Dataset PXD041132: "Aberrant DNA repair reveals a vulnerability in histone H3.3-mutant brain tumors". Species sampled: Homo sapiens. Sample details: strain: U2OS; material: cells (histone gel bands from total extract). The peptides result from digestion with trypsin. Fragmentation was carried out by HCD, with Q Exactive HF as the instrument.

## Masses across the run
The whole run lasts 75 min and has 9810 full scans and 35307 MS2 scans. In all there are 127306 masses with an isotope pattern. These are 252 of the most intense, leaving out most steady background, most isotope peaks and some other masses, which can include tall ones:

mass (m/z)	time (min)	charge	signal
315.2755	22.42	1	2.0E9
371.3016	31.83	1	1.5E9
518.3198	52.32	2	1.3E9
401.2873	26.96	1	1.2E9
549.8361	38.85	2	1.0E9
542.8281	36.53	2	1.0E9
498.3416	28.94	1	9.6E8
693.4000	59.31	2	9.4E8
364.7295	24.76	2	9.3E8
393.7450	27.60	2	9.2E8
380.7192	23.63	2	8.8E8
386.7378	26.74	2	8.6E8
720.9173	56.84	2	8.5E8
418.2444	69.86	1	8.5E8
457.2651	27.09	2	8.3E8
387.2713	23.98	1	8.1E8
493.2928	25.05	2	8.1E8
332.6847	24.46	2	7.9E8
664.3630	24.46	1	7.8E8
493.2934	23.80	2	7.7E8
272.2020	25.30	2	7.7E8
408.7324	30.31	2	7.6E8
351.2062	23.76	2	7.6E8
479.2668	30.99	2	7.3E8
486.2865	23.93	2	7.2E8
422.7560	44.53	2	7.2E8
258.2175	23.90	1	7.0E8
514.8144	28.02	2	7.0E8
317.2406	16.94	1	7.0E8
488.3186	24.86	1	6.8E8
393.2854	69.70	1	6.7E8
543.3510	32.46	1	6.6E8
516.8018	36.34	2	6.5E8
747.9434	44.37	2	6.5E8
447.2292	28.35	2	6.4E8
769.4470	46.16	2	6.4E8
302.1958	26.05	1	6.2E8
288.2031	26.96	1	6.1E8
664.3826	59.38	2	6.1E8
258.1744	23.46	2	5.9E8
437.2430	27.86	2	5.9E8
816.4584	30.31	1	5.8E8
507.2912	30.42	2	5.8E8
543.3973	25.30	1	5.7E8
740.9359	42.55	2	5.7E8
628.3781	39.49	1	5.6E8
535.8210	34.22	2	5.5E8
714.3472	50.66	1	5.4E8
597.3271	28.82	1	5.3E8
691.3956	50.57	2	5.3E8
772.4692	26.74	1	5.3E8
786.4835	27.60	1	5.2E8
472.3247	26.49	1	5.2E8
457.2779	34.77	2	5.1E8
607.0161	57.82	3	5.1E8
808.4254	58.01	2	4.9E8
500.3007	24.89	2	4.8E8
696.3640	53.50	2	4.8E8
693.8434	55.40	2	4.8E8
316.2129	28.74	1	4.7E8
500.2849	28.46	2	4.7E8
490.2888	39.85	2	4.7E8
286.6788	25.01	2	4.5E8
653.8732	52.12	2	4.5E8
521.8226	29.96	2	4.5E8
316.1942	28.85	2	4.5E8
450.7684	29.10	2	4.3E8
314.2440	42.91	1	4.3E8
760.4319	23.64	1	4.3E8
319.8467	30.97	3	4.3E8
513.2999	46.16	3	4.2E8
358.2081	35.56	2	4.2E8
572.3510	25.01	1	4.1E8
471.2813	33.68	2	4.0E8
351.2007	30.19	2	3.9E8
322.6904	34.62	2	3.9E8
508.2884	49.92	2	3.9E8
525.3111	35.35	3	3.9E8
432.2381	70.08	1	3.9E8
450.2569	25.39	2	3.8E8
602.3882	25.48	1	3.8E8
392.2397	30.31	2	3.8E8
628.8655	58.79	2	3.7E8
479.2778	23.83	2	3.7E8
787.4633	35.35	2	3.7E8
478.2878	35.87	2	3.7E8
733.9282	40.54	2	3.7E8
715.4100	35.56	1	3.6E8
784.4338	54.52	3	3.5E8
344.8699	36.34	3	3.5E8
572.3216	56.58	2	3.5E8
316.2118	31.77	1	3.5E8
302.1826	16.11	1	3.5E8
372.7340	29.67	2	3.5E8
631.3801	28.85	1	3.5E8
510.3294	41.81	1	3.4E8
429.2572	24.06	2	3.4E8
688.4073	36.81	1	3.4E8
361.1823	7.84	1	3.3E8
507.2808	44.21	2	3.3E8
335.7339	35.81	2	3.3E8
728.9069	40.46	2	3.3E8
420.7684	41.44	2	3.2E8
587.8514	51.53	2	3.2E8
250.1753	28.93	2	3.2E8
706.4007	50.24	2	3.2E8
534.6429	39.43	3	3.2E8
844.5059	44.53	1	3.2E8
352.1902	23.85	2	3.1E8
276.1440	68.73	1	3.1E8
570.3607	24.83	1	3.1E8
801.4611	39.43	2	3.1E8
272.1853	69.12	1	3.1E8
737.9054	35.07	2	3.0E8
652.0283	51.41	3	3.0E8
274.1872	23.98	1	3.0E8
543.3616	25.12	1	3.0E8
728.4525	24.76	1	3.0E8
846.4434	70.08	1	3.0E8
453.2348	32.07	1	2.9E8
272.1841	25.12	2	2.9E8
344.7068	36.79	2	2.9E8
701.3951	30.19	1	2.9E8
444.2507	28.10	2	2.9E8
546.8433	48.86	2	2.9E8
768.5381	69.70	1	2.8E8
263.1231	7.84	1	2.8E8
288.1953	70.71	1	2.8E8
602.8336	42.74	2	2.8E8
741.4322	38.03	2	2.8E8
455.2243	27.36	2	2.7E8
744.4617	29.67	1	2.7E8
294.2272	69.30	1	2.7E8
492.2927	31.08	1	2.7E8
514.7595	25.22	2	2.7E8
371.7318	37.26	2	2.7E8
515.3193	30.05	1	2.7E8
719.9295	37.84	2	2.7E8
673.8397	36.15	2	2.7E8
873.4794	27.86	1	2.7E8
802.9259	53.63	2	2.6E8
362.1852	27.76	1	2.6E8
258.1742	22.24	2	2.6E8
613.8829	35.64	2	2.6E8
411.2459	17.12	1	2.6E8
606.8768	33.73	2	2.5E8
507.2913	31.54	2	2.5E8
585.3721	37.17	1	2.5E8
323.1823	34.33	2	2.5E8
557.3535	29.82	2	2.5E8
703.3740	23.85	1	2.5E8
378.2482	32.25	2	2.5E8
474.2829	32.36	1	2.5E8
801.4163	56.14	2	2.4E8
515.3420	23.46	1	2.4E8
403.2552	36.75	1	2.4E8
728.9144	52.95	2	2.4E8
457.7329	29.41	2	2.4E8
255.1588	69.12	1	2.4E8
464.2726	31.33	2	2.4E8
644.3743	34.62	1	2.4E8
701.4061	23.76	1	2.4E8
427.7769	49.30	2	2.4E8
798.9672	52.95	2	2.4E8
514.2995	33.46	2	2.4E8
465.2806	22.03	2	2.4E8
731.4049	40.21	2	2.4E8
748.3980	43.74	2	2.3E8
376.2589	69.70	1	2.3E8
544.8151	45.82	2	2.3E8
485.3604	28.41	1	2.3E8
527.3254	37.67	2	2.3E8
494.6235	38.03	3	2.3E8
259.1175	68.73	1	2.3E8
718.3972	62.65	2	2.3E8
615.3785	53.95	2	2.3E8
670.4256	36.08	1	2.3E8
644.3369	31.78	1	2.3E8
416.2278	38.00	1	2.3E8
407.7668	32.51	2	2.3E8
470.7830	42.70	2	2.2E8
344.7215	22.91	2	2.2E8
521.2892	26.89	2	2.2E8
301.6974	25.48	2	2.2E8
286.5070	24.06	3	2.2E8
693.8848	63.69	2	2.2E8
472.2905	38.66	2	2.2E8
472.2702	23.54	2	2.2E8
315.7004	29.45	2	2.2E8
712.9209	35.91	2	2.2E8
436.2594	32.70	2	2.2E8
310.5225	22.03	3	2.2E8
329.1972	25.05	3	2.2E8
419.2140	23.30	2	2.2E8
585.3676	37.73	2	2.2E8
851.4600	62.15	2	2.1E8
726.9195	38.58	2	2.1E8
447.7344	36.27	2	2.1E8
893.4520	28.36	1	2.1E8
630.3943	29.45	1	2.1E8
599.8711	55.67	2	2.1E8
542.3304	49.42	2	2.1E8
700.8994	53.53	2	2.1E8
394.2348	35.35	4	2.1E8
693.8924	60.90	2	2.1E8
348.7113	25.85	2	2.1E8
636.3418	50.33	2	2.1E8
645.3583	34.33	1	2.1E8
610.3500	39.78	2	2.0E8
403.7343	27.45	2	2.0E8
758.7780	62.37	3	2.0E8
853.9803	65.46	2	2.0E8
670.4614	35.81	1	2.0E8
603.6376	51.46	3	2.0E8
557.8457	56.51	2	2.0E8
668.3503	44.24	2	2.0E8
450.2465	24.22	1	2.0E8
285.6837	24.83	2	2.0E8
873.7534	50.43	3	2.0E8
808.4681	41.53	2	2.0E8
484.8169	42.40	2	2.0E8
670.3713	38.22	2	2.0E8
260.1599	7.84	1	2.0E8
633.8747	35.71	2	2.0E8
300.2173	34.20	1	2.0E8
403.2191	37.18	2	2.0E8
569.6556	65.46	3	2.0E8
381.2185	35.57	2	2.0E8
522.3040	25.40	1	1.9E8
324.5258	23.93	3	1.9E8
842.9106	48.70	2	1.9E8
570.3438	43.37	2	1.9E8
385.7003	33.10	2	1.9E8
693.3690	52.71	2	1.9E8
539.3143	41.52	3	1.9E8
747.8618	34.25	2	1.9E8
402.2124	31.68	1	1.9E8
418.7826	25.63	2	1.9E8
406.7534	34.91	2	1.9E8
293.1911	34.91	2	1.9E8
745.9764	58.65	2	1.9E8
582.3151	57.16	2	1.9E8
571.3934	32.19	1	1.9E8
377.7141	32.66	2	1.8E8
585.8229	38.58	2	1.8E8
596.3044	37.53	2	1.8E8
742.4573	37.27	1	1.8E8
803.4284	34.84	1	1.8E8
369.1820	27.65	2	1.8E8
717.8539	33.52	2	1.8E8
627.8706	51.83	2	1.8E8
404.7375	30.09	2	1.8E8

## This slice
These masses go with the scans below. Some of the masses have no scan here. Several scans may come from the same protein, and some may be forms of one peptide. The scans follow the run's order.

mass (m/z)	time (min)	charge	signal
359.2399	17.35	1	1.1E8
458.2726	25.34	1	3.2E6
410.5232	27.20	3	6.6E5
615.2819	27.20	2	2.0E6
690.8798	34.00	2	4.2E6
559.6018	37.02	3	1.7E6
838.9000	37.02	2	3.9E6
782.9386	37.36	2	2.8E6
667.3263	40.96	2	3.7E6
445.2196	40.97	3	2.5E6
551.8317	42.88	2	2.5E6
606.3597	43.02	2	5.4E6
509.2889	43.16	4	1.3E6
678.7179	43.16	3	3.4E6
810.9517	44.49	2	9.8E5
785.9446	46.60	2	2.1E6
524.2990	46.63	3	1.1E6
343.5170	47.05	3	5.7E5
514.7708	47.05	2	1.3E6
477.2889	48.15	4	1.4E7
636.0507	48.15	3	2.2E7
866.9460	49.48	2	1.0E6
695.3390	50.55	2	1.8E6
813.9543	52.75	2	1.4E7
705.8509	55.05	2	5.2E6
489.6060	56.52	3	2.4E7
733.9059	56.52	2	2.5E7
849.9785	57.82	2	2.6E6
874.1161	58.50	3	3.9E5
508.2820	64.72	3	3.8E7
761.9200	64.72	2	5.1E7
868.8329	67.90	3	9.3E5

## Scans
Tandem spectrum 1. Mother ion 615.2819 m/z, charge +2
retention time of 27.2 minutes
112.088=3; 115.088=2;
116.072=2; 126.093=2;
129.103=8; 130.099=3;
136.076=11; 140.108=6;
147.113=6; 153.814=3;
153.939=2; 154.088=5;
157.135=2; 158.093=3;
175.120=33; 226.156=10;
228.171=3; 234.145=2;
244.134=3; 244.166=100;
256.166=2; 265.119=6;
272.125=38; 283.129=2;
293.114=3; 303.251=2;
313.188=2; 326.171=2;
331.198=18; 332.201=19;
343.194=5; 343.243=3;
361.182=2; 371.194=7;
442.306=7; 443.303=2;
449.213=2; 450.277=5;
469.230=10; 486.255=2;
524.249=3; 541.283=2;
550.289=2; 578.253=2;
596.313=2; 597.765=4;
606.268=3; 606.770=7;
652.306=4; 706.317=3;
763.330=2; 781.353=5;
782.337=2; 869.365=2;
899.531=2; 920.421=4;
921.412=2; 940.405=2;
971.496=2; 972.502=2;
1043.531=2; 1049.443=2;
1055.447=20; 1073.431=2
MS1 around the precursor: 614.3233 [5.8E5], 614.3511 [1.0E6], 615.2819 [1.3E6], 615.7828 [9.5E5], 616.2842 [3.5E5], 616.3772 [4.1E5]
Matches:
- YEREQYADR, probability 99%
From: RNA-binding protein 4 (RBM4, Q9BWF3)
Fragment assignments:
- 112.088: imm(R-NH3)
- 136.076: imm(Y)
- 158.093: y1-NH3
- 175.120: y1
- 265.119: a2
- 293.114: b2
- 361.182: y3
- 449.213: b3
- 469.230: y7++
- 524.249: y4
- 578.253: b4
- 606.268: p-H2O++
- 606.770: p-NH3++
- 652.306: y5
- 706.317: b5
- 763.330: y6-H2O
- 781.353: y6
- 869.365: b6
- 920.421: y7-NH3
- 940.405: b7
- 1055.447: b8

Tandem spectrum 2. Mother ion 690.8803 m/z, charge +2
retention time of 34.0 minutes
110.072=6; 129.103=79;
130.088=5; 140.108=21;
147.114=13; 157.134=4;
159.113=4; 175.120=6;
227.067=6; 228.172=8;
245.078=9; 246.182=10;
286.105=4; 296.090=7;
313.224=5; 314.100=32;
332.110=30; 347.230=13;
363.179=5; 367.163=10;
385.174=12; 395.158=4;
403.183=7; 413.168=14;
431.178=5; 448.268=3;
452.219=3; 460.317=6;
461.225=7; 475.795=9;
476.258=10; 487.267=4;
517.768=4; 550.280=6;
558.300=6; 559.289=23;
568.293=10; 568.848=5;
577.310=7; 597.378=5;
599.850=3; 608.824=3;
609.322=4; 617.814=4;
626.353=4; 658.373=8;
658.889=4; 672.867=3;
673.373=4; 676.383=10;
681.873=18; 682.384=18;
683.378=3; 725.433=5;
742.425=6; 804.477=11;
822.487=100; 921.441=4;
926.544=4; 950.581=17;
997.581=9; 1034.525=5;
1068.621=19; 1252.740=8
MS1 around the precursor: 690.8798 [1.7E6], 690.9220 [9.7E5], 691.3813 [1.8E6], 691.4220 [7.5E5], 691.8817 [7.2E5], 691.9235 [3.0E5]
Matches:
- EDSVKPGAHLTVK, probability 99%
From: Heterogeneous nuclear ribonucleoprotein A3 (HNRNPA3, P51991)
Fragment assignments:
- 110.072: imm(H)
- 129.103: y1-H2O
- 130.088: y1-NH3
- 147.114: y1
- 227.067: b2-H2O
- 228.172: y2-H2O
- 245.078: b2
- 246.182: y2
- 314.100: b3-H2O
- 332.110: b3
- 347.230: y3
- 363.179: int PGAH
- 403.183: a4
- 413.168: b4-H2O
- 431.178: b4
- 452.219: b9-H2O++
- 460.317: y4
- 461.225: b9++
- 475.795: y9++
- 517.768: b10++
- 559.289: b11-H2O++
- 568.293: b11++
- 568.848: y11++
- 577.310: int PGAHLT
- 597.378: y5
- 608.824: b12-H2O++
- 609.322: b12-H2O++ 13C
- 626.353: y12++
- 681.873: p-H2O++
- 725.433: y7
- 804.477: y8-H2O
- 822.487: y8
- 921.441: b9
- 950.581: y9
- 1034.525: b10

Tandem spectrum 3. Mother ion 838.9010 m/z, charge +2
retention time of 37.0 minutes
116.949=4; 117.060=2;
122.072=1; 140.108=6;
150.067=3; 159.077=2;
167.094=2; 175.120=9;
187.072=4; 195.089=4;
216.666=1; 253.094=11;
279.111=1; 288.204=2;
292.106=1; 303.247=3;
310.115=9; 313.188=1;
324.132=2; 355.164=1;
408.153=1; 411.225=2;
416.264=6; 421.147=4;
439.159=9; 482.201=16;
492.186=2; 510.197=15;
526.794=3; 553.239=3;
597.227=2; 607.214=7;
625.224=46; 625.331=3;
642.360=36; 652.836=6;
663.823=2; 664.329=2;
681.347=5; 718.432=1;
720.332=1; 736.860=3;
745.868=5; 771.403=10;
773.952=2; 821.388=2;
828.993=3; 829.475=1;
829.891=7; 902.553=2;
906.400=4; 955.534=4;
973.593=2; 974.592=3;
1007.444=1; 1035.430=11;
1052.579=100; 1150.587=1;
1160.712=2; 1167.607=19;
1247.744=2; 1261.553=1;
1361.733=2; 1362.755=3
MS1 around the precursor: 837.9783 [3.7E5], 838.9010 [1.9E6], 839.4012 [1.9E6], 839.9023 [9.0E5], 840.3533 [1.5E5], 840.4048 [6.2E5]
Matches:
- GEEGHDPK[+56.0262]EPEQLR, probability 90%
From: Heterogeneous nuclear ribonucleoprotein A3 (HNRNPA3, P51991)
Fragment assignments:
- 159.077: a2
- 167.094: int GH-CO
- 175.120: y1
- 187.072: b2
- 195.089: int GH
- 253.094: int HD
- 288.204: y2
- 310.115: int GHD
- 324.132: int EGH
- 355.164: int PEQ
- 411.225: int PK[+56.0262]E
- 416.264: y3
- 439.159: int EGHD
- 482.201: a5
- 492.186: b5-H2O
- 510.197: b5
- 526.794: y8++
- 597.227: a6
- 607.214: b6-H2O
- 625.224: b6
- 625.331: y5-NH3
- 642.360: y5
- 652.836: y10++
- 681.347: y11++
- 736.860: y12-H2O++
- 745.868: y12++
- 771.403: y6
- 829.891: p-H2O++
- 906.400: b8
- 955.534: y7
- 1052.579: y8
- 1150.587: y9-NH3
- 1167.607: y9

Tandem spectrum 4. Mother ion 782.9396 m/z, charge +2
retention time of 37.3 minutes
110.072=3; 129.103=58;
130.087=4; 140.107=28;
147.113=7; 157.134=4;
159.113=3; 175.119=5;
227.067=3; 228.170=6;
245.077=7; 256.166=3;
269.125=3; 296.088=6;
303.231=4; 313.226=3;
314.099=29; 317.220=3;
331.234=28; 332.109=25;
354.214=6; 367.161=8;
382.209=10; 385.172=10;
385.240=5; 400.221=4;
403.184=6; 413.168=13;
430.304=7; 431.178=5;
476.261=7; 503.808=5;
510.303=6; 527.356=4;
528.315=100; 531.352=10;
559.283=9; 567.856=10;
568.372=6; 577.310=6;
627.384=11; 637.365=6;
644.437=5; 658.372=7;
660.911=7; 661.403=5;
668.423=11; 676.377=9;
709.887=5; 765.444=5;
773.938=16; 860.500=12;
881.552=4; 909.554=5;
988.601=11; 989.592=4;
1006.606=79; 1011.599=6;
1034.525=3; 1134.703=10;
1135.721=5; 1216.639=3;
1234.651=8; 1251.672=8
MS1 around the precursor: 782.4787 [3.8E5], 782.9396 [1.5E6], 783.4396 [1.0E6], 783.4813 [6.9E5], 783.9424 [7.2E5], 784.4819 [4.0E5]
Compared with scan 2, the neutral mass is about 184.12 Da heavier. The peaks in common include that scan's b2, b3, b4, b10 and y1. Moved by the same mass: that scan's y2 to 430.304 (y3 here), y3 to 531.352 (y4 here), y4 to 644.437 (y5 here), y7 to 909.554 (y8 here), y8 to 1006.606 (y9 here).
Matches:
- EDSVKPGAHLTVK[+56.0262]K, probability 90%
From: Heterogeneous nuclear ribonucleoprotein A3 (HNRNPA3, P51991)
Fragment assignments:
- 110.072: imm(H)
- 129.103: y1-H2O
- 130.087: y1-NH3
- 147.113: y1
- 227.067: b2-H2O
- 228.170: int VK
- 245.077: b2
- 313.226: y2-H2O
- 314.099: b3-H2O
- 331.234: y2
- 332.109: b3
- 354.214: int KPGA
- 403.184: a4
- 413.168: b4-H2O
- 430.304: y3
- 431.178: b4
- 476.261: int PGAHL
- 503.808: y9++
- 531.352: y4
- 567.856: y10++
- 577.310: int PGAHLT
- 644.437: y5
- 660.911: y12++
- 709.887: b13++
- 773.938: p-H2O++
- 909.554: y8
- 988.601: y9-H2O
- 989.592: y9-NH3
- 1006.606: y9
- 1034.525: b10
- 1134.703: y10
- 1216.639: b12-H2O
- 1234.651: b12

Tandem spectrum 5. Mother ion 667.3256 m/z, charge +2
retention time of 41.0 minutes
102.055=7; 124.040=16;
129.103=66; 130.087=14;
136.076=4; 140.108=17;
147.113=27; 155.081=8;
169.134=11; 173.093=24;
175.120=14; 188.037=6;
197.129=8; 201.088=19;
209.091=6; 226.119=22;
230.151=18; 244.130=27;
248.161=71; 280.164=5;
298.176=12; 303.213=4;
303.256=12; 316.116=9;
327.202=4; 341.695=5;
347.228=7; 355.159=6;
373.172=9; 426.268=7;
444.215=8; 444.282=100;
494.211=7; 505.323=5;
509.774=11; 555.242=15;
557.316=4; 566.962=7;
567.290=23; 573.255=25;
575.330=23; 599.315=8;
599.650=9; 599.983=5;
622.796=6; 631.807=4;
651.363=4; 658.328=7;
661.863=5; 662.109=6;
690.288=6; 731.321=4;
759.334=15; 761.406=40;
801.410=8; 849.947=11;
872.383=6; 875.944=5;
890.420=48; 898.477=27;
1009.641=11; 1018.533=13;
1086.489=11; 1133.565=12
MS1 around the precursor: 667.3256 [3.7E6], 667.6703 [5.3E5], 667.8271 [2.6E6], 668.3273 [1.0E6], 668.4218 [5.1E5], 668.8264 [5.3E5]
Matches:
- AEDKEWMPVTK, probability 99%
From: Small ribosomal subunit protein uS5 (RPS2, P15880)
Fragment assignments:
- 102.055: imm(E)
- 129.103: y1-H2O
- 130.087: y1-NH3
- 147.113: y1
- 169.134: int PV-CO
- 173.093: a2
- 197.129: int PV
- 201.088: b2
- 230.151: y2-H2O
- 244.130: int DK
- 248.161: y2
- 280.164: int PVT-H2O
- 298.176: int PVT
- 316.116: b3
- 347.228: y3
- 355.159: int EDK-H2O
- 373.172: int EDK
- 426.268: y4-H2O
- 444.215: b4
- 444.282: y4
- 494.211: b8++
- 509.774: y8++
- 555.242: b5-H2O
- 557.316: y5-H2O
- 567.290: y9++
- 573.255: b5
- 575.330: y5
- 622.796: y10-H2O++
- 631.807: y10++
- 658.328: p-H2O++
- 759.334: b6
- 761.406: y6
- 1018.533: y8
- 1086.489: b9
- 1133.565: y9

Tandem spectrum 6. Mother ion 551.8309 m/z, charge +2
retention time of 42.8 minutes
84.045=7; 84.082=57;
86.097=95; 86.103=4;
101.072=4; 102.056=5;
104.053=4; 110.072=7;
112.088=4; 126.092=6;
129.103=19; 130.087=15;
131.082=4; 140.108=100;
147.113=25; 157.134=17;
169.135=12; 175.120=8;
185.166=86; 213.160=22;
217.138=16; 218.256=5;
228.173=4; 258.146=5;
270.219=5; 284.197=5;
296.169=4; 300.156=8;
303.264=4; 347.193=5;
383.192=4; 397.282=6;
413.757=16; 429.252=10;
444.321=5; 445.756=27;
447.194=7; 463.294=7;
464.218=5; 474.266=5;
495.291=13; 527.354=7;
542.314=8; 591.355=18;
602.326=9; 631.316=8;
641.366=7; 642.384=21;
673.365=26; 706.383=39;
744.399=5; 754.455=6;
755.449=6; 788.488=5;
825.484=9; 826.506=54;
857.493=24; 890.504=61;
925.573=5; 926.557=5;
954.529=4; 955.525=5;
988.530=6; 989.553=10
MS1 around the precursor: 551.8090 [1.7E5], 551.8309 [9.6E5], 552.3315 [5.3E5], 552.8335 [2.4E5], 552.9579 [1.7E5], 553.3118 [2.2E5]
Matches:
- LVK[+56.0262]DM[+15.9949]K[+56.0262]IK, probability 90%
From: Small ribosomal subunit protein uS5 (RPS2, P15880)
Fragment assignments:
- 84.082: imm(K-NH3)
- 86.097: imm(L/I)
- 104.053: imm(M)
- 129.103: y1-H2O
- 130.087: y1-NH3
- 147.113: y1
- 185.166: a2
- 213.160: b2
- 284.197: int VK[+56.0262]
- 300.156: int K[+56.0262]D
- 397.282: b3
- 413.757: y6-CH4SO++
- 444.321: y3
- 445.756: y6++
- 447.194: int K[+56.0262]DM[+15.9949]
- 463.294: y7-CH4SO++
- 495.291: y7++
- 527.354: y4-CH4SO
- 591.355: y4
- 631.316: int K[+56.0262]DM[+15.9949]K[+56.0262]
- 642.384: y5-CH4SO
- 706.383: y5
- 826.506: y6-CH4SO
- 890.504: y6
- 925.573: y7-CH4SO

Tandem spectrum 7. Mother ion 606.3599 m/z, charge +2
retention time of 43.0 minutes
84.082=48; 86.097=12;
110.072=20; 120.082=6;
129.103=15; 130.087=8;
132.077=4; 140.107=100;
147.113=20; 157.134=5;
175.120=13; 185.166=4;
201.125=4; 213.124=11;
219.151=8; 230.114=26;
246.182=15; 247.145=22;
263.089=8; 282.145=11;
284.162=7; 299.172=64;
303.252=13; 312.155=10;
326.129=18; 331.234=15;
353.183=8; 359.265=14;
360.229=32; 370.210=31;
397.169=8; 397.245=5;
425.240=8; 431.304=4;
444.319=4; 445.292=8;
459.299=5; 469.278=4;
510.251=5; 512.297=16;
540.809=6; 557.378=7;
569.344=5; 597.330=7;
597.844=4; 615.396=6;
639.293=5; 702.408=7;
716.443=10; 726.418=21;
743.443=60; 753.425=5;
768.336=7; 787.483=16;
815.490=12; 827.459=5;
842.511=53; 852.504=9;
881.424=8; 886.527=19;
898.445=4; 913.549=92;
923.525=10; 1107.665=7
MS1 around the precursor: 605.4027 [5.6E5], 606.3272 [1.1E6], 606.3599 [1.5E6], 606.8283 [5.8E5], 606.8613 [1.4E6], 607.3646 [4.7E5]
Matches:
- NK[+56.0262]AVGEK[+56.0262]VVR, probability 90%
From: NADH dehydrogenase [ubiquinone] 1 alpha subcomplex subunit 9, mitochondrial (NDUFA9, Q16795)
Fragment assignments:
- 175.120: y1
- 282.145: b2-NH3
- 299.172: b2
- 353.183: b3-NH3
- 370.210: b3
- 469.278: b4
- 557.378: y4
- 597.844: p-NH3++
- 726.418: y6-NH3
- 743.443: y6
- 842.511: y7
- 913.549: y8

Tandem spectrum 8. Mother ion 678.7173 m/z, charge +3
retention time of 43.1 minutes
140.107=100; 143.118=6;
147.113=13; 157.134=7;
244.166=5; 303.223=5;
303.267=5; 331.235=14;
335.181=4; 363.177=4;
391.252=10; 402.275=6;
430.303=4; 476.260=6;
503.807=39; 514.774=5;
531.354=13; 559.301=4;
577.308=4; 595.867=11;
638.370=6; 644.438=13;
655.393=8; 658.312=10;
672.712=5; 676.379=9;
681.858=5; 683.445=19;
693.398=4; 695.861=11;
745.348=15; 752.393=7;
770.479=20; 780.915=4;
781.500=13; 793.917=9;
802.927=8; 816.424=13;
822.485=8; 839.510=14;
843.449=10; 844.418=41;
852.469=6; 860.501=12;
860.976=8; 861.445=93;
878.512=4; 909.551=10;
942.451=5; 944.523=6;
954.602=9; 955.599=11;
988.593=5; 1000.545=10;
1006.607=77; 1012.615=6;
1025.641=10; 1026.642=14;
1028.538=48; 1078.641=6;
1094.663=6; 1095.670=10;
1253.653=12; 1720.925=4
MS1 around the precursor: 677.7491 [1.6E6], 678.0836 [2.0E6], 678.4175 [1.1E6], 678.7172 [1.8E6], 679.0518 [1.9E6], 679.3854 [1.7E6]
Compared with scan 4, the neutral mass is about 469.27 Da heavier. Shared peaks include scan 4's y1, y2, y3, y4, y5, y8, y9 and y9++. Moved by the same mass, divided by the ion's charge: scan 4's b13++ to 944.523 (b17++ here).
Matches:
- AVSREDSVK[+56.0262]PGAHLTVK[+56.0262]K, probability 90%
From: Heterogeneous nuclear ribonucleoprotein A3 (HNRNPA3, P51991)
Fragment assignments:
- 143.118: a2
- 147.113: y1
- 331.235: y2
- 363.177: int PGAH
- 391.252: y6++
- 430.303: y3
- 476.260: int PGAHL
- 503.807: y9++
- 514.774: b9++
- 531.354: y4
- 577.308: int PGAHLT
- 595.867: y10++
- 644.438: y5
- 658.312: b6
- 672.712: p-H2O+++
- 695.861: b13++
- 745.348: b7
- 752.393: b14++
- 781.500: y6
- 793.917: b15-H2O++
- 802.927: b15++
- 816.424: a8
- 843.449: b16-H2O++
- 844.418: b8
- 852.469: b16++
- 909.551: y8
- 944.523: b17++
- 988.593: y9-H2O
- 1000.545: a9
- 1006.607: y9
- 1028.538: b9
- 1253.653: b12

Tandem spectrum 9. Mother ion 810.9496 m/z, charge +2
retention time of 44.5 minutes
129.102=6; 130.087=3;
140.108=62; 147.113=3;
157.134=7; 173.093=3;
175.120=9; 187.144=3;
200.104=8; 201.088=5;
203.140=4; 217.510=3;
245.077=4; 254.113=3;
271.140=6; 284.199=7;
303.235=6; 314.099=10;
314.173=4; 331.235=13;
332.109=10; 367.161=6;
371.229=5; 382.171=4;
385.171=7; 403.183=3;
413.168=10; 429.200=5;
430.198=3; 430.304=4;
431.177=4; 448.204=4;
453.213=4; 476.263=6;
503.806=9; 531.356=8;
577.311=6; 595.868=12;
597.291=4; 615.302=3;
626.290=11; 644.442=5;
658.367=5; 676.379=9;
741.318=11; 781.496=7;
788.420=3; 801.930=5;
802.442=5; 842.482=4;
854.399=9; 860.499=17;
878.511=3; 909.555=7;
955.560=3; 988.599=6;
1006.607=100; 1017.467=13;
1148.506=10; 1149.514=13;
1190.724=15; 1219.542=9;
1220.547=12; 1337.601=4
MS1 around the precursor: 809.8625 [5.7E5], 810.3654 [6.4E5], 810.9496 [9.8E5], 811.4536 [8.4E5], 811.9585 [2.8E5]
Relative to scan 4, this peptide measures about 56.02 Da heavier. Recurring here: scan 4's y1, y2, y3, y4, y5, y8, y9 and y9++. Shifted by that mass, divided by the ion's charge: that scan's y10 to 1190.724, y10++ to 595.868.
Matches:
- EDSVK[+56.0262]PGAHLTVK[+56.0262]K, probability 90%
From: Heterogeneous nuclear ribonucleoprotein A3 (HNRNPA3, P51991)
Fragment assignments:
- 129.102: y1-H2O
- 130.087: y1-NH3
- 147.113: y1
- 245.077: b2
- 284.199: int VK[+56.0262]
- 314.099: b3-H2O
- 331.235: y2
- 332.109: b3
- 371.229: int SVK[+56.0262]
- 403.183: a4
- 413.168: b4-H2O
- 430.304: y3
- 431.177: b4
- 476.263: int PGAHL
- 503.806: y9++
- 531.356: y4
- 577.311: int PGAHLT
- 595.868: y10++
- 597.291: b5-H2O
- 615.302: b5
- 644.442: y5
- 781.496: y6
- 802.442: p-NH3++
- 909.555: y8
- 988.599: y9-H2O
- 1006.607: y9
- 1190.724: y10

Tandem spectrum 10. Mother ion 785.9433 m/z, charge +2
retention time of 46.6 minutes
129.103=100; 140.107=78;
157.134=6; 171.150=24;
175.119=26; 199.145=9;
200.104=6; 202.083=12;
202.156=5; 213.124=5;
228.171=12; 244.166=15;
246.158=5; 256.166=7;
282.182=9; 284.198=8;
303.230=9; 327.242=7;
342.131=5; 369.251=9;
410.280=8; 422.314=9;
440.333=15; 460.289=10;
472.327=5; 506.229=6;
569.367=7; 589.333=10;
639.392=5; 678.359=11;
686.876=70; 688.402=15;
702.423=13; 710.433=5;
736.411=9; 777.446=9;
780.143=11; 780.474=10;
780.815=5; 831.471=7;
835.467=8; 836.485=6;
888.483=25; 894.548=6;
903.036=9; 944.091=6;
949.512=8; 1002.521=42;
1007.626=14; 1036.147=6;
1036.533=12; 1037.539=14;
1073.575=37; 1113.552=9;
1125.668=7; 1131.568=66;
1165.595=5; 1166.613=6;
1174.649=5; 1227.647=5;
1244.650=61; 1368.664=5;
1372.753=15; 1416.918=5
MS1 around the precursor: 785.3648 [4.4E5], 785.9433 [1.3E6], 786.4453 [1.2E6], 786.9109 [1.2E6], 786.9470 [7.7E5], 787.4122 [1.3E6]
Matches:
- VVKLENGEIETIAR, probability 99%
From: Adipocyte plasma membrane-associated protein (APMAP, Q9HDC9)
Fragment assignments:
- 171.150: a2
- 175.119: y1
- 199.145: b2
- 228.171: int VK
- 246.158: y2
- 327.242: b3
- 422.314: b4-H2O
- 460.289: y4
- 569.367: b5
- 589.333: y5
- 678.359: y12-NH3++
- 686.876: y12++
- 702.423: y6
- 736.411: y13++
- 888.483: y8
- 1002.521: y9
- 1113.552: y10-H2O
- 1131.568: y10
- 1244.650: y11
- 1372.753: y12

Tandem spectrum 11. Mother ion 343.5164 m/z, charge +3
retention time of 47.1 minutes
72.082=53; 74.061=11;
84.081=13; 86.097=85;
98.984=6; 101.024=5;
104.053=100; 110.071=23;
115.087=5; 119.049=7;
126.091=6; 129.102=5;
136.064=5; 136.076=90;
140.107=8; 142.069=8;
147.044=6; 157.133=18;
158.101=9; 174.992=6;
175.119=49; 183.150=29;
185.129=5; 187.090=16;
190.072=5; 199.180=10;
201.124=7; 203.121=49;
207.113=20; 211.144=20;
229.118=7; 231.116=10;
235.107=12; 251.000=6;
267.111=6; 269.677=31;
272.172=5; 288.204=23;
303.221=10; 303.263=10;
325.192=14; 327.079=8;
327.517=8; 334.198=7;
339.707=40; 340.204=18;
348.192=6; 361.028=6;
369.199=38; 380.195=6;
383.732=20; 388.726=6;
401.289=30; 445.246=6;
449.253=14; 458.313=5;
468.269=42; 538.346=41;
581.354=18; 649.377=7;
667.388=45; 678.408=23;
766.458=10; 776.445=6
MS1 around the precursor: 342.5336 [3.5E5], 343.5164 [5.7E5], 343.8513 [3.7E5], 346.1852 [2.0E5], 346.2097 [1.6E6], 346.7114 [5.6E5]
Matches:
- MMVEHLLR, probability 99%
From: E3 ubiquitin-protein transferase MAEA (MAEA, Q7L5Y9)
Fragment assignments:
- 72.082: imm(V)
- 86.097: imm(L/I)
- 104.053: imm(M)
- 110.071: imm(H)
- 175.119: y1
- 201.124: int VE-CO
- 203.121: int MV-CO
- 229.118: int VE
- 231.116: int MV
- 267.111: int EH
- 269.677: y4++
- 288.204: y2
- 325.192: y5-H2O++
- 334.198: y5++
- 380.195: int EHL
- 383.732: y6++
- 401.289: y3
- 449.253: y7++
- 538.346: y4
- 649.377: y5-H2O
- 667.388: y5
- 766.458: y6

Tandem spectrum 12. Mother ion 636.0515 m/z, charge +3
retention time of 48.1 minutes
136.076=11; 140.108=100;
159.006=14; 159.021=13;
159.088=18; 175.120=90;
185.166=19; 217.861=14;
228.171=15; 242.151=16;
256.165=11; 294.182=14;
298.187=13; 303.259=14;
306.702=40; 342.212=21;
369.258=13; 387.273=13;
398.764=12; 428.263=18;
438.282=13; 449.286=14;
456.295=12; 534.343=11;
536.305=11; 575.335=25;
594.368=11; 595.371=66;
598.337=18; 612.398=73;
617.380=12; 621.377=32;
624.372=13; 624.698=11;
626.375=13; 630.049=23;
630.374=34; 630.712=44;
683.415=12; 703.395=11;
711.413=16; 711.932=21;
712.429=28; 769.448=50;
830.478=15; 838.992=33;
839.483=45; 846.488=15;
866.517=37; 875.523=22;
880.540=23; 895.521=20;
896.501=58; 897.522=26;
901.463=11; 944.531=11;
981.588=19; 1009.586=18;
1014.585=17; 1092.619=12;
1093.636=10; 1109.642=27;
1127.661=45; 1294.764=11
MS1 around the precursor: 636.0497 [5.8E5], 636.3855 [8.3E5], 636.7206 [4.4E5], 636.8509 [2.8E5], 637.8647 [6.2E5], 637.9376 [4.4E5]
Matches:
- VLRDNIQGITK[+56.0262]PAIRR, probability 90%
From: Histone H4 (H4C1, P62805)
Fragment assignments:
- 175.120: y1
- 185.166: a2
- 242.151: int IQ
- 298.187: y5-NH3++
- 306.702: y5++
- 369.258: b3
- 398.764: y6++
- 438.282: int PAIR
- 449.286: y7++
- 534.343: y9++
- 595.371: y5-NH3
- 598.337: b5
- 612.398: y5
- 630.049: p-H2O+++
- 630.374: p-NH3+++
- 630.712: p-NH3+++ 13C
- 711.413: b6
- 711.932: y12++
- 712.429: y12++ 13C
- 769.448: y13++
- 838.992: y14-NH3++
- 839.483: b7
- 866.517: b15++
- 880.540: y7-NH3
- 895.521: y15-NH3++
- 896.501: b8
- 981.588: a9
- 1009.586: b9
- 1092.619: b10-H2O
- 1294.764: b11

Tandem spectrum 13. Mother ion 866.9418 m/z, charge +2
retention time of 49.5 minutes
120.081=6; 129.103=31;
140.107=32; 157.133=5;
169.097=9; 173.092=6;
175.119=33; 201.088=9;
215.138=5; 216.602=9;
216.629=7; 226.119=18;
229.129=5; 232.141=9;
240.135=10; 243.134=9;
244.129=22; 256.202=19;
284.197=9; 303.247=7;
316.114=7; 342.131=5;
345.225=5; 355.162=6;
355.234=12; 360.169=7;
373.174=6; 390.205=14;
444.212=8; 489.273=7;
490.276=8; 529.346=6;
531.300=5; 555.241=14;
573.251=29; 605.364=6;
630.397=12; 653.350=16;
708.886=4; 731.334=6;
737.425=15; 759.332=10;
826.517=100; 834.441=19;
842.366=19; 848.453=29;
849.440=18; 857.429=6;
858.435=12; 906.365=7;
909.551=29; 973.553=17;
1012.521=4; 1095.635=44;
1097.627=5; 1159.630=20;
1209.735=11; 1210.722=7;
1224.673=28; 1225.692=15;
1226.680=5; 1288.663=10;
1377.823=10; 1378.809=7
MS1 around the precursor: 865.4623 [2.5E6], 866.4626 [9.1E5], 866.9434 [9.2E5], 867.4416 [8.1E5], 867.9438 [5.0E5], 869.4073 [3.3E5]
Matches:
- AEDKEWM[+15.9949]PVTK[+56.0262]LGR picked at isotope +1, probability 90%
From: Small ribosomal subunit protein uS5 (RPS2, P15880)
Fragment assignments:
- 173.092: a2
- 175.119: y1
- 201.088: b2
- 232.141: y2
- 316.114: b3
- 345.225: y3
- 355.162: int EDK-H2O
- 355.234: int K[+56.0262]LG
- 373.174: int EDK
- 444.212: b4
- 529.346: y4
- 555.241: b5-H2O
- 573.251: b5
- 630.397: y5
- 708.886: y11++
- 731.334: a6
- 759.332: b6
- 826.517: y7
- 834.441: p-CH4SO++
- 842.366: b7-CH4SO
- 857.429: p-H2O++
- 906.365: b7
- 909.551: y8-CH4SO
- 973.553: y8
- 1095.635: y9-CH4SO
- 1159.630: y9
- 1224.673: y10-CH4SO
- 1288.663: y10

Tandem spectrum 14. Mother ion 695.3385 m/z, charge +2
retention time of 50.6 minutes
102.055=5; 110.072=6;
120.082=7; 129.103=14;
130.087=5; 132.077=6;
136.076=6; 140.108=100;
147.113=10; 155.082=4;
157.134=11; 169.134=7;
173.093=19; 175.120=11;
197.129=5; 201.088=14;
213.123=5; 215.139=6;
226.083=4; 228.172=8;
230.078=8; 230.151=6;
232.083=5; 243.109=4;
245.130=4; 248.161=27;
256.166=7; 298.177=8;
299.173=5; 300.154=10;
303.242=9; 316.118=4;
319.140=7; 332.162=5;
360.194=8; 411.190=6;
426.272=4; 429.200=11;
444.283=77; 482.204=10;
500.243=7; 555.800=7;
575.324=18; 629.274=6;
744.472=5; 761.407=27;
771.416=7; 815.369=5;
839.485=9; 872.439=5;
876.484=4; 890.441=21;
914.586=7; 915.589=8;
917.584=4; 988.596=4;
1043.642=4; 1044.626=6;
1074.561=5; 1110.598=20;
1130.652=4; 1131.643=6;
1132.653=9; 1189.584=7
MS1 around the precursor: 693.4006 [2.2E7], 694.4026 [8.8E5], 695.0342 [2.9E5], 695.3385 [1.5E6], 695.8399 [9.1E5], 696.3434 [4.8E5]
Compared with scan 5, the neutral mass is about 56.03 Da heavier. The peaks in common include that scan's b2, b3, y1, y2, y4, y5 and y6. Shifted by that mass: scan 5's b4 to 500.243, b5 to 629.274, b6 to 815.369, y8 to 1074.561, y9 to 1189.584.
Matches:
- AEDK[+56.0262]EWMPVTK, probability 90%
From: Small ribosomal subunit protein uS5 (RPS2, P15880)
Fragment assignments:
- 102.055: imm(E)
- 129.103: y1-H2O
- 130.087: y1-NH3
- 147.113: y1
- 173.093: a2
- 201.088: b2
- 230.151: y2-H2O
- 248.161: y2
- 298.177: int PVT
- 316.118: b3
- 411.190: int EDK[+56.0262]-H2O
- 426.272: y4-H2O
- 429.200: int EDK[+56.0262]
- 444.283: y4
- 500.243: b4
- 575.324: y5
- 629.274: b5
- 761.407: y6
- 815.369: b6
- 872.439: y7-H2O
- 890.441: y7
- 1074.561: y8
- 1189.584: y9

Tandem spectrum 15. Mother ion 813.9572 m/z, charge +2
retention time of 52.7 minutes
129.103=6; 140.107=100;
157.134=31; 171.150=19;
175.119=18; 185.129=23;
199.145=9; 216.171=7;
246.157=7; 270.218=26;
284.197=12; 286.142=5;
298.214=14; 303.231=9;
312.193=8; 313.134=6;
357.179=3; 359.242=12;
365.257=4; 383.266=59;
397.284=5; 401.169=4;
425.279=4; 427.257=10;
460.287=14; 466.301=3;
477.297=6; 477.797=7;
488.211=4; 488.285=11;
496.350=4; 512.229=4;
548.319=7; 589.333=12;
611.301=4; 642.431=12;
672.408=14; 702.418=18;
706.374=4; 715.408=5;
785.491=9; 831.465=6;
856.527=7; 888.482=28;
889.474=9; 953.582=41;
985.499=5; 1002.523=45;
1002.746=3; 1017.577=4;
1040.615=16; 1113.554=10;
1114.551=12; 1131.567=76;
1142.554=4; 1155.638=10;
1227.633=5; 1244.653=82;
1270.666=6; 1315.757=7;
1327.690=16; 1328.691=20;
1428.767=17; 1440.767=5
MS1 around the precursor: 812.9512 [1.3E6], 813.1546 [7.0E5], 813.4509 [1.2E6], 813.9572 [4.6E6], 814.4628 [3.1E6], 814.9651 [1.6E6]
Against scan 10, this peptide measures about 56.03 Da heavier. The peaks in common include that scan's y2, y4, y5, y6, y8, y9, y10 and y11. Moved by the same mass: that scan's b3 to 383.266, y12 to 1428.767.
Matches:
- VVK[+56.0262]LENGEIETIAR, probability 90%
From: Adipocyte plasma membrane-associated protein (APMAP, Q9HDC9)
Fragment assignments:
- 157.134: int IA-CO
- 171.150: a2
- 175.119: y1
- 185.129: int IA
- 199.145: b2
- 246.157: y2
- 270.218: int K[+56.0262]L-CO
- 284.197: int VK[+56.0262]
- 298.214: int K[+56.0262]L
- 357.179: int LEN
- 359.242: y3
- 365.257: b3-H2O
- 383.266: b3
- 397.284: int VK[+56.0262]L
- 427.257: int K[+56.0262]LE
- 460.287: y4
- 496.350: b4
- 589.333: y5
- 702.418: y6
- 706.374: y12-NH3++
- 831.465: y7
- 888.482: y8
- 985.499: y9-NH3
- 1002.523: y9
- 1113.554: y10-H2O
- 1114.551: y10-NH3
- 1131.567: y10
- 1227.633: y11-NH3
- 1244.653: y11
- 1428.767: y12

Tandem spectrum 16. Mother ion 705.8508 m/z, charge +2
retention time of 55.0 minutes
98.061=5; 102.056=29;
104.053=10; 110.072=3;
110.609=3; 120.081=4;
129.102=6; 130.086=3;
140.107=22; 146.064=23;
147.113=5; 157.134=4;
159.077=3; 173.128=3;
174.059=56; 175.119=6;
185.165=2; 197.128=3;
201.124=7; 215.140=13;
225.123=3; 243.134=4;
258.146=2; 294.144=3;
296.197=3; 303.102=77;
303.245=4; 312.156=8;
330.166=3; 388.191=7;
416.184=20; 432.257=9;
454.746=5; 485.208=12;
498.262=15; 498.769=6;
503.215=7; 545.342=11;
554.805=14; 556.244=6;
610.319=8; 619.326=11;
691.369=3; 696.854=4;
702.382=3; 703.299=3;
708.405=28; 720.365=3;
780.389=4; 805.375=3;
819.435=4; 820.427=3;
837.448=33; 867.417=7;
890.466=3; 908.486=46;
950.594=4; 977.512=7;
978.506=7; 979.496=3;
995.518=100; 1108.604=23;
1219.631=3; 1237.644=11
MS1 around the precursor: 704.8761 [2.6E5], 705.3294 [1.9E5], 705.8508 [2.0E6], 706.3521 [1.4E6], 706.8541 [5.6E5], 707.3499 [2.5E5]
Matches:
- [+42.0106]-MELSAEYLREK, probability 99%
From: BolA-like protein 2 (BOLA2, Q9H3K6)
Fragment assignments:
- 102.056: imm(E)
- 104.053: imm(M)
- 129.102: y1-H2O
- 130.086: y1-NH3
- 146.064: a1
- 147.113: y1
- 159.077: int SA
- 173.128: int LS-CO
- 174.059: b1
- 201.124: int LS
- 215.140: int EL-CO
- 225.123: int EL-H2O
- 243.134: int EL
- 258.146: y2-H2O
- 303.102: b2
- 312.156: int ELS-H2O
- 330.166: int ELS
- 388.191: a3
- 416.184: b3
- 432.257: y3
- 454.746: y7++
- 485.208: b4-H2O
- 498.262: y8++
- 503.215: b4
- 545.342: y4
- 554.805: y9++
- 556.244: b5-H2O
- 610.319: y10-H2O++
- 619.326: y10++
- 703.299: b6
- 708.405: y5
- 819.435: y6-H2O
- 820.427: y6-NH3
- 837.448: y6
- 908.486: y7
- 977.512: y8-H2O
- 995.518: y8
- 1108.604: y9
- 1219.631: y10-H2O
- 1237.644: y10

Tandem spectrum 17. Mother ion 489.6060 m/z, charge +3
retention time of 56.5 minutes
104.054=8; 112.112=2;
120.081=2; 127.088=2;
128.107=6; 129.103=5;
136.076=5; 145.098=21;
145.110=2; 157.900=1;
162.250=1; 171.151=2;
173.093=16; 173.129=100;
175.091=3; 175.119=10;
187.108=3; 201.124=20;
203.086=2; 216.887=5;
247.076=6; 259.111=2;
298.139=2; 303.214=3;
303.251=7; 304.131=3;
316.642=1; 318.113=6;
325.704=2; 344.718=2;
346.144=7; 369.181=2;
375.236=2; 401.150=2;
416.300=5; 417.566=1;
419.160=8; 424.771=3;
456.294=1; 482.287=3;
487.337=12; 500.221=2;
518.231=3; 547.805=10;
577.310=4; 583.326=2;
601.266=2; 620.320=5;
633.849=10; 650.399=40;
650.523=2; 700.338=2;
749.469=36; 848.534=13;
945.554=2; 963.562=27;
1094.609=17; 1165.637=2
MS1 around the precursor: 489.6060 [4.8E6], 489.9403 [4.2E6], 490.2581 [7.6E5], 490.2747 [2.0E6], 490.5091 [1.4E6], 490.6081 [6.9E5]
Matches:
- TVTAMDVVYALKR, probability 99%
From: Histone H4 (H4C1, P62805)
Fragment assignments:
- 104.054: imm(M)
- 136.076: imm(Y)
- 145.098: int TA-CO
- 173.093: int TA
- 173.129: a2
- 175.091: int AM-CO
- 175.119: y1
- 201.124: b2
- 203.086: int AM
- 247.076: int MD
- 303.214: y2
- 304.131: int TAM
- 318.113: int AMD
- 325.704: y5++
- 346.144: int MDV
- 375.236: y6++
- 416.300: y3
- 419.160: int TAMD
- 424.771: y7++
- 482.287: y8++
- 487.337: y4
- 547.805: y9++
- 583.326: y10++
- 601.266: b6-H2O
- 633.849: y11++
- 650.399: y5
- 700.338: b7-H2O
- 749.469: y6
- 848.534: y7
- 945.554: y8-H2O
- 963.562: y8
- 1094.609: y9
- 1165.637: y10

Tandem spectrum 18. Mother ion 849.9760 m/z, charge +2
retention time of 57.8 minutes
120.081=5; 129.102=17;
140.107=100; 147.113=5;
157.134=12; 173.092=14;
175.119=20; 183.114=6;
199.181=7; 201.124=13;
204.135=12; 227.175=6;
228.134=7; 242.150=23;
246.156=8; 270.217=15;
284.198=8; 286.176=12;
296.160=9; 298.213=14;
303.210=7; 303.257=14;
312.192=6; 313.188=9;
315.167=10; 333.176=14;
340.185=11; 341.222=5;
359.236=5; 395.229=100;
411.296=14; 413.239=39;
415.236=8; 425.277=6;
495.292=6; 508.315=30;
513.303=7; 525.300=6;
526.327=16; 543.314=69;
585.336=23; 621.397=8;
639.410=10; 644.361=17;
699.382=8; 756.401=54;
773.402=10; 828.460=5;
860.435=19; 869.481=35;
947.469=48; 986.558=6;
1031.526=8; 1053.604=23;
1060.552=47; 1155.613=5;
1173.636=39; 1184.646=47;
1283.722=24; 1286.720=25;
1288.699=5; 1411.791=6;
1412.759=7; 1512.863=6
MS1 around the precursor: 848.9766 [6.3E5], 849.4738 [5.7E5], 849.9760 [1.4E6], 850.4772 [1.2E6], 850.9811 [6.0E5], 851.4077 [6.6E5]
Matches:
- EVK[+56.0262]LLLSSETPIEGK, probability 90%
From: Adipocyte plasma membrane-associated protein (APMAP, Q9HDC9)
Fragment assignments:
- 129.102: y1-H2O
- 147.113: y1
- 199.181: int LL-CO
- 201.124: a2
- 204.135: y2
- 227.175: int LL
- 270.217: int K[+56.0262]L-CO
- 284.198: int VK[+56.0262]
- 298.213: int K[+56.0262]L
- 312.192: int TPI
- 315.167: y3-H2O
- 333.176: y3
- 340.185: int PIE
- 395.229: b3-H2O
- 411.296: int K[+56.0262]LL
- 413.239: b3
- 508.315: b4-H2O
- 525.300: y5-H2O
- 526.327: b4
- 543.314: y5
- 621.397: b5-H2O
- 639.410: b5
- 644.361: y6
- 773.402: y7
- 860.435: y8
- 947.469: y9
- 1060.552: y10
- 1173.636: y11
- 1286.720: y12

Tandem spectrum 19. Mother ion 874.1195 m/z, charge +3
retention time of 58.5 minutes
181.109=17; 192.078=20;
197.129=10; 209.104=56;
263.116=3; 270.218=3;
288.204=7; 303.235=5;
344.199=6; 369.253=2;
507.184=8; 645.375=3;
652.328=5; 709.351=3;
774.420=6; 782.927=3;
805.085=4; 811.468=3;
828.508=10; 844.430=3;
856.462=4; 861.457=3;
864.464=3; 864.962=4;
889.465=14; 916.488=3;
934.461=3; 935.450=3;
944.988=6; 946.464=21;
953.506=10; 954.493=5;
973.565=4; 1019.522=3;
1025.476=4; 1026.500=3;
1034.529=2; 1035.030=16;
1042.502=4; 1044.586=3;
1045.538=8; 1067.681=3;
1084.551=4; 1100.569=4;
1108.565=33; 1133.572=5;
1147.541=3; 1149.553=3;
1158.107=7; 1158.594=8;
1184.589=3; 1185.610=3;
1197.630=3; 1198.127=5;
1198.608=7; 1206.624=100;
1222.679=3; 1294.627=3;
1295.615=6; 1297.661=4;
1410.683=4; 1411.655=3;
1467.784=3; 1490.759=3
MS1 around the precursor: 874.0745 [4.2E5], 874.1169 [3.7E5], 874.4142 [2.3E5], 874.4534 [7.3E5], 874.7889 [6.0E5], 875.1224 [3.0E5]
Matches:
- AHPVFYQGTYSQALNDAK[+56.0262]RELR, probability 35%
From: FAS-associated factor 2 (FAF2, Q96CS3), if the peptide is right
Fragment assignments:
- 181.109: a2
- 197.129: int PV
- 209.104: b2
- 288.204: y2
- 344.199: int PVF
- 828.508: y6
- 889.465: y15++
- 944.988: y16-NH3++
- 953.506: y16++
- 1035.030: y17++
- 1108.565: y18++
- 1158.107: y19++
- 1197.630: y20-H2O++
- 1198.127: y20-H2O++ 13C
- 1206.624: y20++

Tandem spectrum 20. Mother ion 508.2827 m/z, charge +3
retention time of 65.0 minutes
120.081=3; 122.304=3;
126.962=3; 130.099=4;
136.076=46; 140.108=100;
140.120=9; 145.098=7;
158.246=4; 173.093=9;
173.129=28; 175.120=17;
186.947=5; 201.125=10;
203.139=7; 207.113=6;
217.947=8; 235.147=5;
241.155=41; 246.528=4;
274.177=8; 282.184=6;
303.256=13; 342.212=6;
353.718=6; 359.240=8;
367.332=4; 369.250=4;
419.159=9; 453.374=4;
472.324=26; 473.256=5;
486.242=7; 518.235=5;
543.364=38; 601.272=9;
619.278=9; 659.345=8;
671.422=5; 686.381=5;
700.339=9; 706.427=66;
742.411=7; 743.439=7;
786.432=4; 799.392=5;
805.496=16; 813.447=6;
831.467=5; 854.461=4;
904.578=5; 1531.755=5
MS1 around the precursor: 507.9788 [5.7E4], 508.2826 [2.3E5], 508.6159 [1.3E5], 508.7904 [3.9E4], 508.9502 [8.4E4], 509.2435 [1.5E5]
Against scan 17, the neutral mass is about 56.03 Da heavier. Recurring here: that scan's b2 and y1. Shifted by that mass, divided by the ion's charge: scan 17's y2 to 359.240, y3 to 472.324, y4 to 543.364, y5 to 706.427, y5++ to 353.718.
Matches:
- TVTAMDVVYALK[+56.0262]R, probability 90%
From: Histone H4 (H4C1, P62805)
Fragment assignments:
- 136.076: imm(Y)
- 145.098: int TA-CO
- 173.093: int TA
- 173.129: a2
- 175.120: y1
- 201.125: b2
- 274.177: a3
- 342.212: y2-NH3
- 353.718: y5++
- 359.240: y2
- 369.250: int ALK[+56.0262]
- 419.159: int TAMD
- 472.324: y3
- 486.242: b5-H2O
- 543.364: y4
- 601.272: b6-H2O
- 619.278: b6
- 700.339: b7-H2O
- 706.427: y5
- 805.496: y6

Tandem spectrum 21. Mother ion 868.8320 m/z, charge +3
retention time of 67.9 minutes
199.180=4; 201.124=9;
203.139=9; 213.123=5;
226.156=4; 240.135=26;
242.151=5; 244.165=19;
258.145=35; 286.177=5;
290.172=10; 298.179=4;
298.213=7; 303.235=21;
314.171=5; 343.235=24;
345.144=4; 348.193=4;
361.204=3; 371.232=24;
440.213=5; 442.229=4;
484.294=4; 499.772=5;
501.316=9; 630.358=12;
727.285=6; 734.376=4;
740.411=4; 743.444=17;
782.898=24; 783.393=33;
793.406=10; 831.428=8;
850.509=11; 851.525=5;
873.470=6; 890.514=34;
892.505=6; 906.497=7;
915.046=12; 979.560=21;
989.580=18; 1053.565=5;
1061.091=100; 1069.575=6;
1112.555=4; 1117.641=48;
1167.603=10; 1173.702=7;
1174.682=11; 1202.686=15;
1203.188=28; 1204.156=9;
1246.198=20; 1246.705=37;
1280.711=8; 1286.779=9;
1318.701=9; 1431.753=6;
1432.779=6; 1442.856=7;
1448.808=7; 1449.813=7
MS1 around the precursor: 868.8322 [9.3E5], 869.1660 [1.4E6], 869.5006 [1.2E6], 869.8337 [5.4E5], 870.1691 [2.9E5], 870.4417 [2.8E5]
Matches:
- ISGLIYEETRGVLK[+56.0262]VFLENVIR, probability 90%
From: Histone H4 (H4C1, P62805)
Fragment assignments:
- 201.124: b2
- 240.135: b3-H2O
- 258.145: b3
- 298.213: int LK[+56.0262]
- 343.235: a4
- 371.232: b4
- 484.294: y4-NH3
- 501.316: y4
- 630.358: y5
- 743.444: y6
- 850.509: y14++
- 890.514: y7
- 915.046: y15++
- 979.560: y16++
- 989.580: y8
- 1061.091: y17++
- 1117.641: y18++
- 1173.702: y9
- 1202.686: y20++
- 1203.188: y20++ 13C
- 1246.198: y21++
- 1246.705: y21++ 13C
- 1286.779: y10
- 1318.701: b12

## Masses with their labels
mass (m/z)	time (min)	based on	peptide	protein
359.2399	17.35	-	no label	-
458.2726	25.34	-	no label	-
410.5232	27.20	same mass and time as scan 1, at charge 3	YEREQYADR	RBM4
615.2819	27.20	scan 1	YEREQYADR	RBM4
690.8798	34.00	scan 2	EDSVKPGAHLTVK	HNRNPA3
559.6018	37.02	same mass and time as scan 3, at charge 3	GEEGHDPK[+56.0262]EPEQLR	HNRNPA3
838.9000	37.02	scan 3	GEEGHDPK[+56.0262]EPEQLR	HNRNPA3
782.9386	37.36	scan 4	EDSVKPGAHLTVK[+56.0262]K	HNRNPA3
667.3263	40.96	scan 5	AEDKEWMPVTK	RPS2
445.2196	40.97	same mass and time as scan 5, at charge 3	AEDKEWMPVTK	RPS2
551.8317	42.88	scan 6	LVK[+56.0262]DM[+15.9949]K[+56.0262]IK	RPS2
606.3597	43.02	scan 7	NK[+56.0262]AVGEK[+56.0262]VVR	NDUFA9
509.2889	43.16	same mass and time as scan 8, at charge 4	AVSREDSVK[+56.0262]PGAHLTVK[+56.0262]K	HNRNPA3
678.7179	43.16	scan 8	AVSREDSVK[+56.0262]PGAHLTVK[+56.0262]K	HNRNPA3
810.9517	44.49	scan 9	EDSVK[+56.0262]PGAHLTVK[+56.0262]K	HNRNPA3
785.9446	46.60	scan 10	VVKLENGEIETIAR	APMAP
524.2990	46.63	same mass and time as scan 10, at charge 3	VVKLENGEIETIAR	APMAP
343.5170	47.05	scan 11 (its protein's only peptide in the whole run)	MMVEHLLR	MAEA (rests on one peptide)
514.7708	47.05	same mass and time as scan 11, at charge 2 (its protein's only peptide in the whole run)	MMVEHLLR	MAEA (rests on one peptide)
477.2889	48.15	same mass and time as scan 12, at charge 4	VLRDNIQGITK[+56.0262]PAIRR	H4C1
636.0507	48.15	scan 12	VLRDNIQGITK[+56.0262]PAIRR	H4C1
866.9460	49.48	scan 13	AEDKEWM[+15.9949]PVTK[+56.0262]LGR picked at isotope +1	RPS2
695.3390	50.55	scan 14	AEDK[+56.0262]EWMPVTK	RPS2
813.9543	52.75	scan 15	VVK[+56.0262]LENGEIETIAR	APMAP
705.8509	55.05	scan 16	[+42.0106]-MELSAEYLREK	BOLA2
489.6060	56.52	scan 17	TVTAMDVVYALKR	H4C1
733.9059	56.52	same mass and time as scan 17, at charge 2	TVTAMDVVYALKR	H4C1
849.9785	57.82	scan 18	EVK[+56.0262]LLLSSETPIEGK	APMAP
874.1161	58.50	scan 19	AHPVFYQGTYSQALNDAK[+56.0262]RELR (only a guess)	FAF2, if the peptide is right
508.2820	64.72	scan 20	TVTAMDVVYALK[+56.0262]R	H4C1
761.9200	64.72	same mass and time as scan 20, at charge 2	TVTAMDVVYALK[+56.0262]R	H4C1
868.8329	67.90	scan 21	ISGLIYEETRGVLK[+56.0262]VFLENVIR	H4C1

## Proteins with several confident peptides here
- Scans 2, 3, 4, 8 and 9: 4 peptides of Heterogeneous nuclear ribonucleoprotein A3 (HNRNPA3, P51991). These scans cover residues 22-35 and 110-127 of its 378 residues.
- Scans 5, 6, 13 and 14: 3 peptides of Small ribosomal subunit protein uS5 (RPS2, P15880). These scans cover residues 55-76 of its 293 residues.
- Scans 10, 15 and 18: 2 peptides of Adipocyte plasma membrane-associated protein (APMAP, Q9HDC9). These scans cover residues 121-134 and 181-195 of its 416 residues.
- Scans 12, 17, 20 and 21: 3 peptides of Histone H4 (H4C1, P62805). These scans cover residues 22-37, 47-68 and 81-93 of its 103 residues.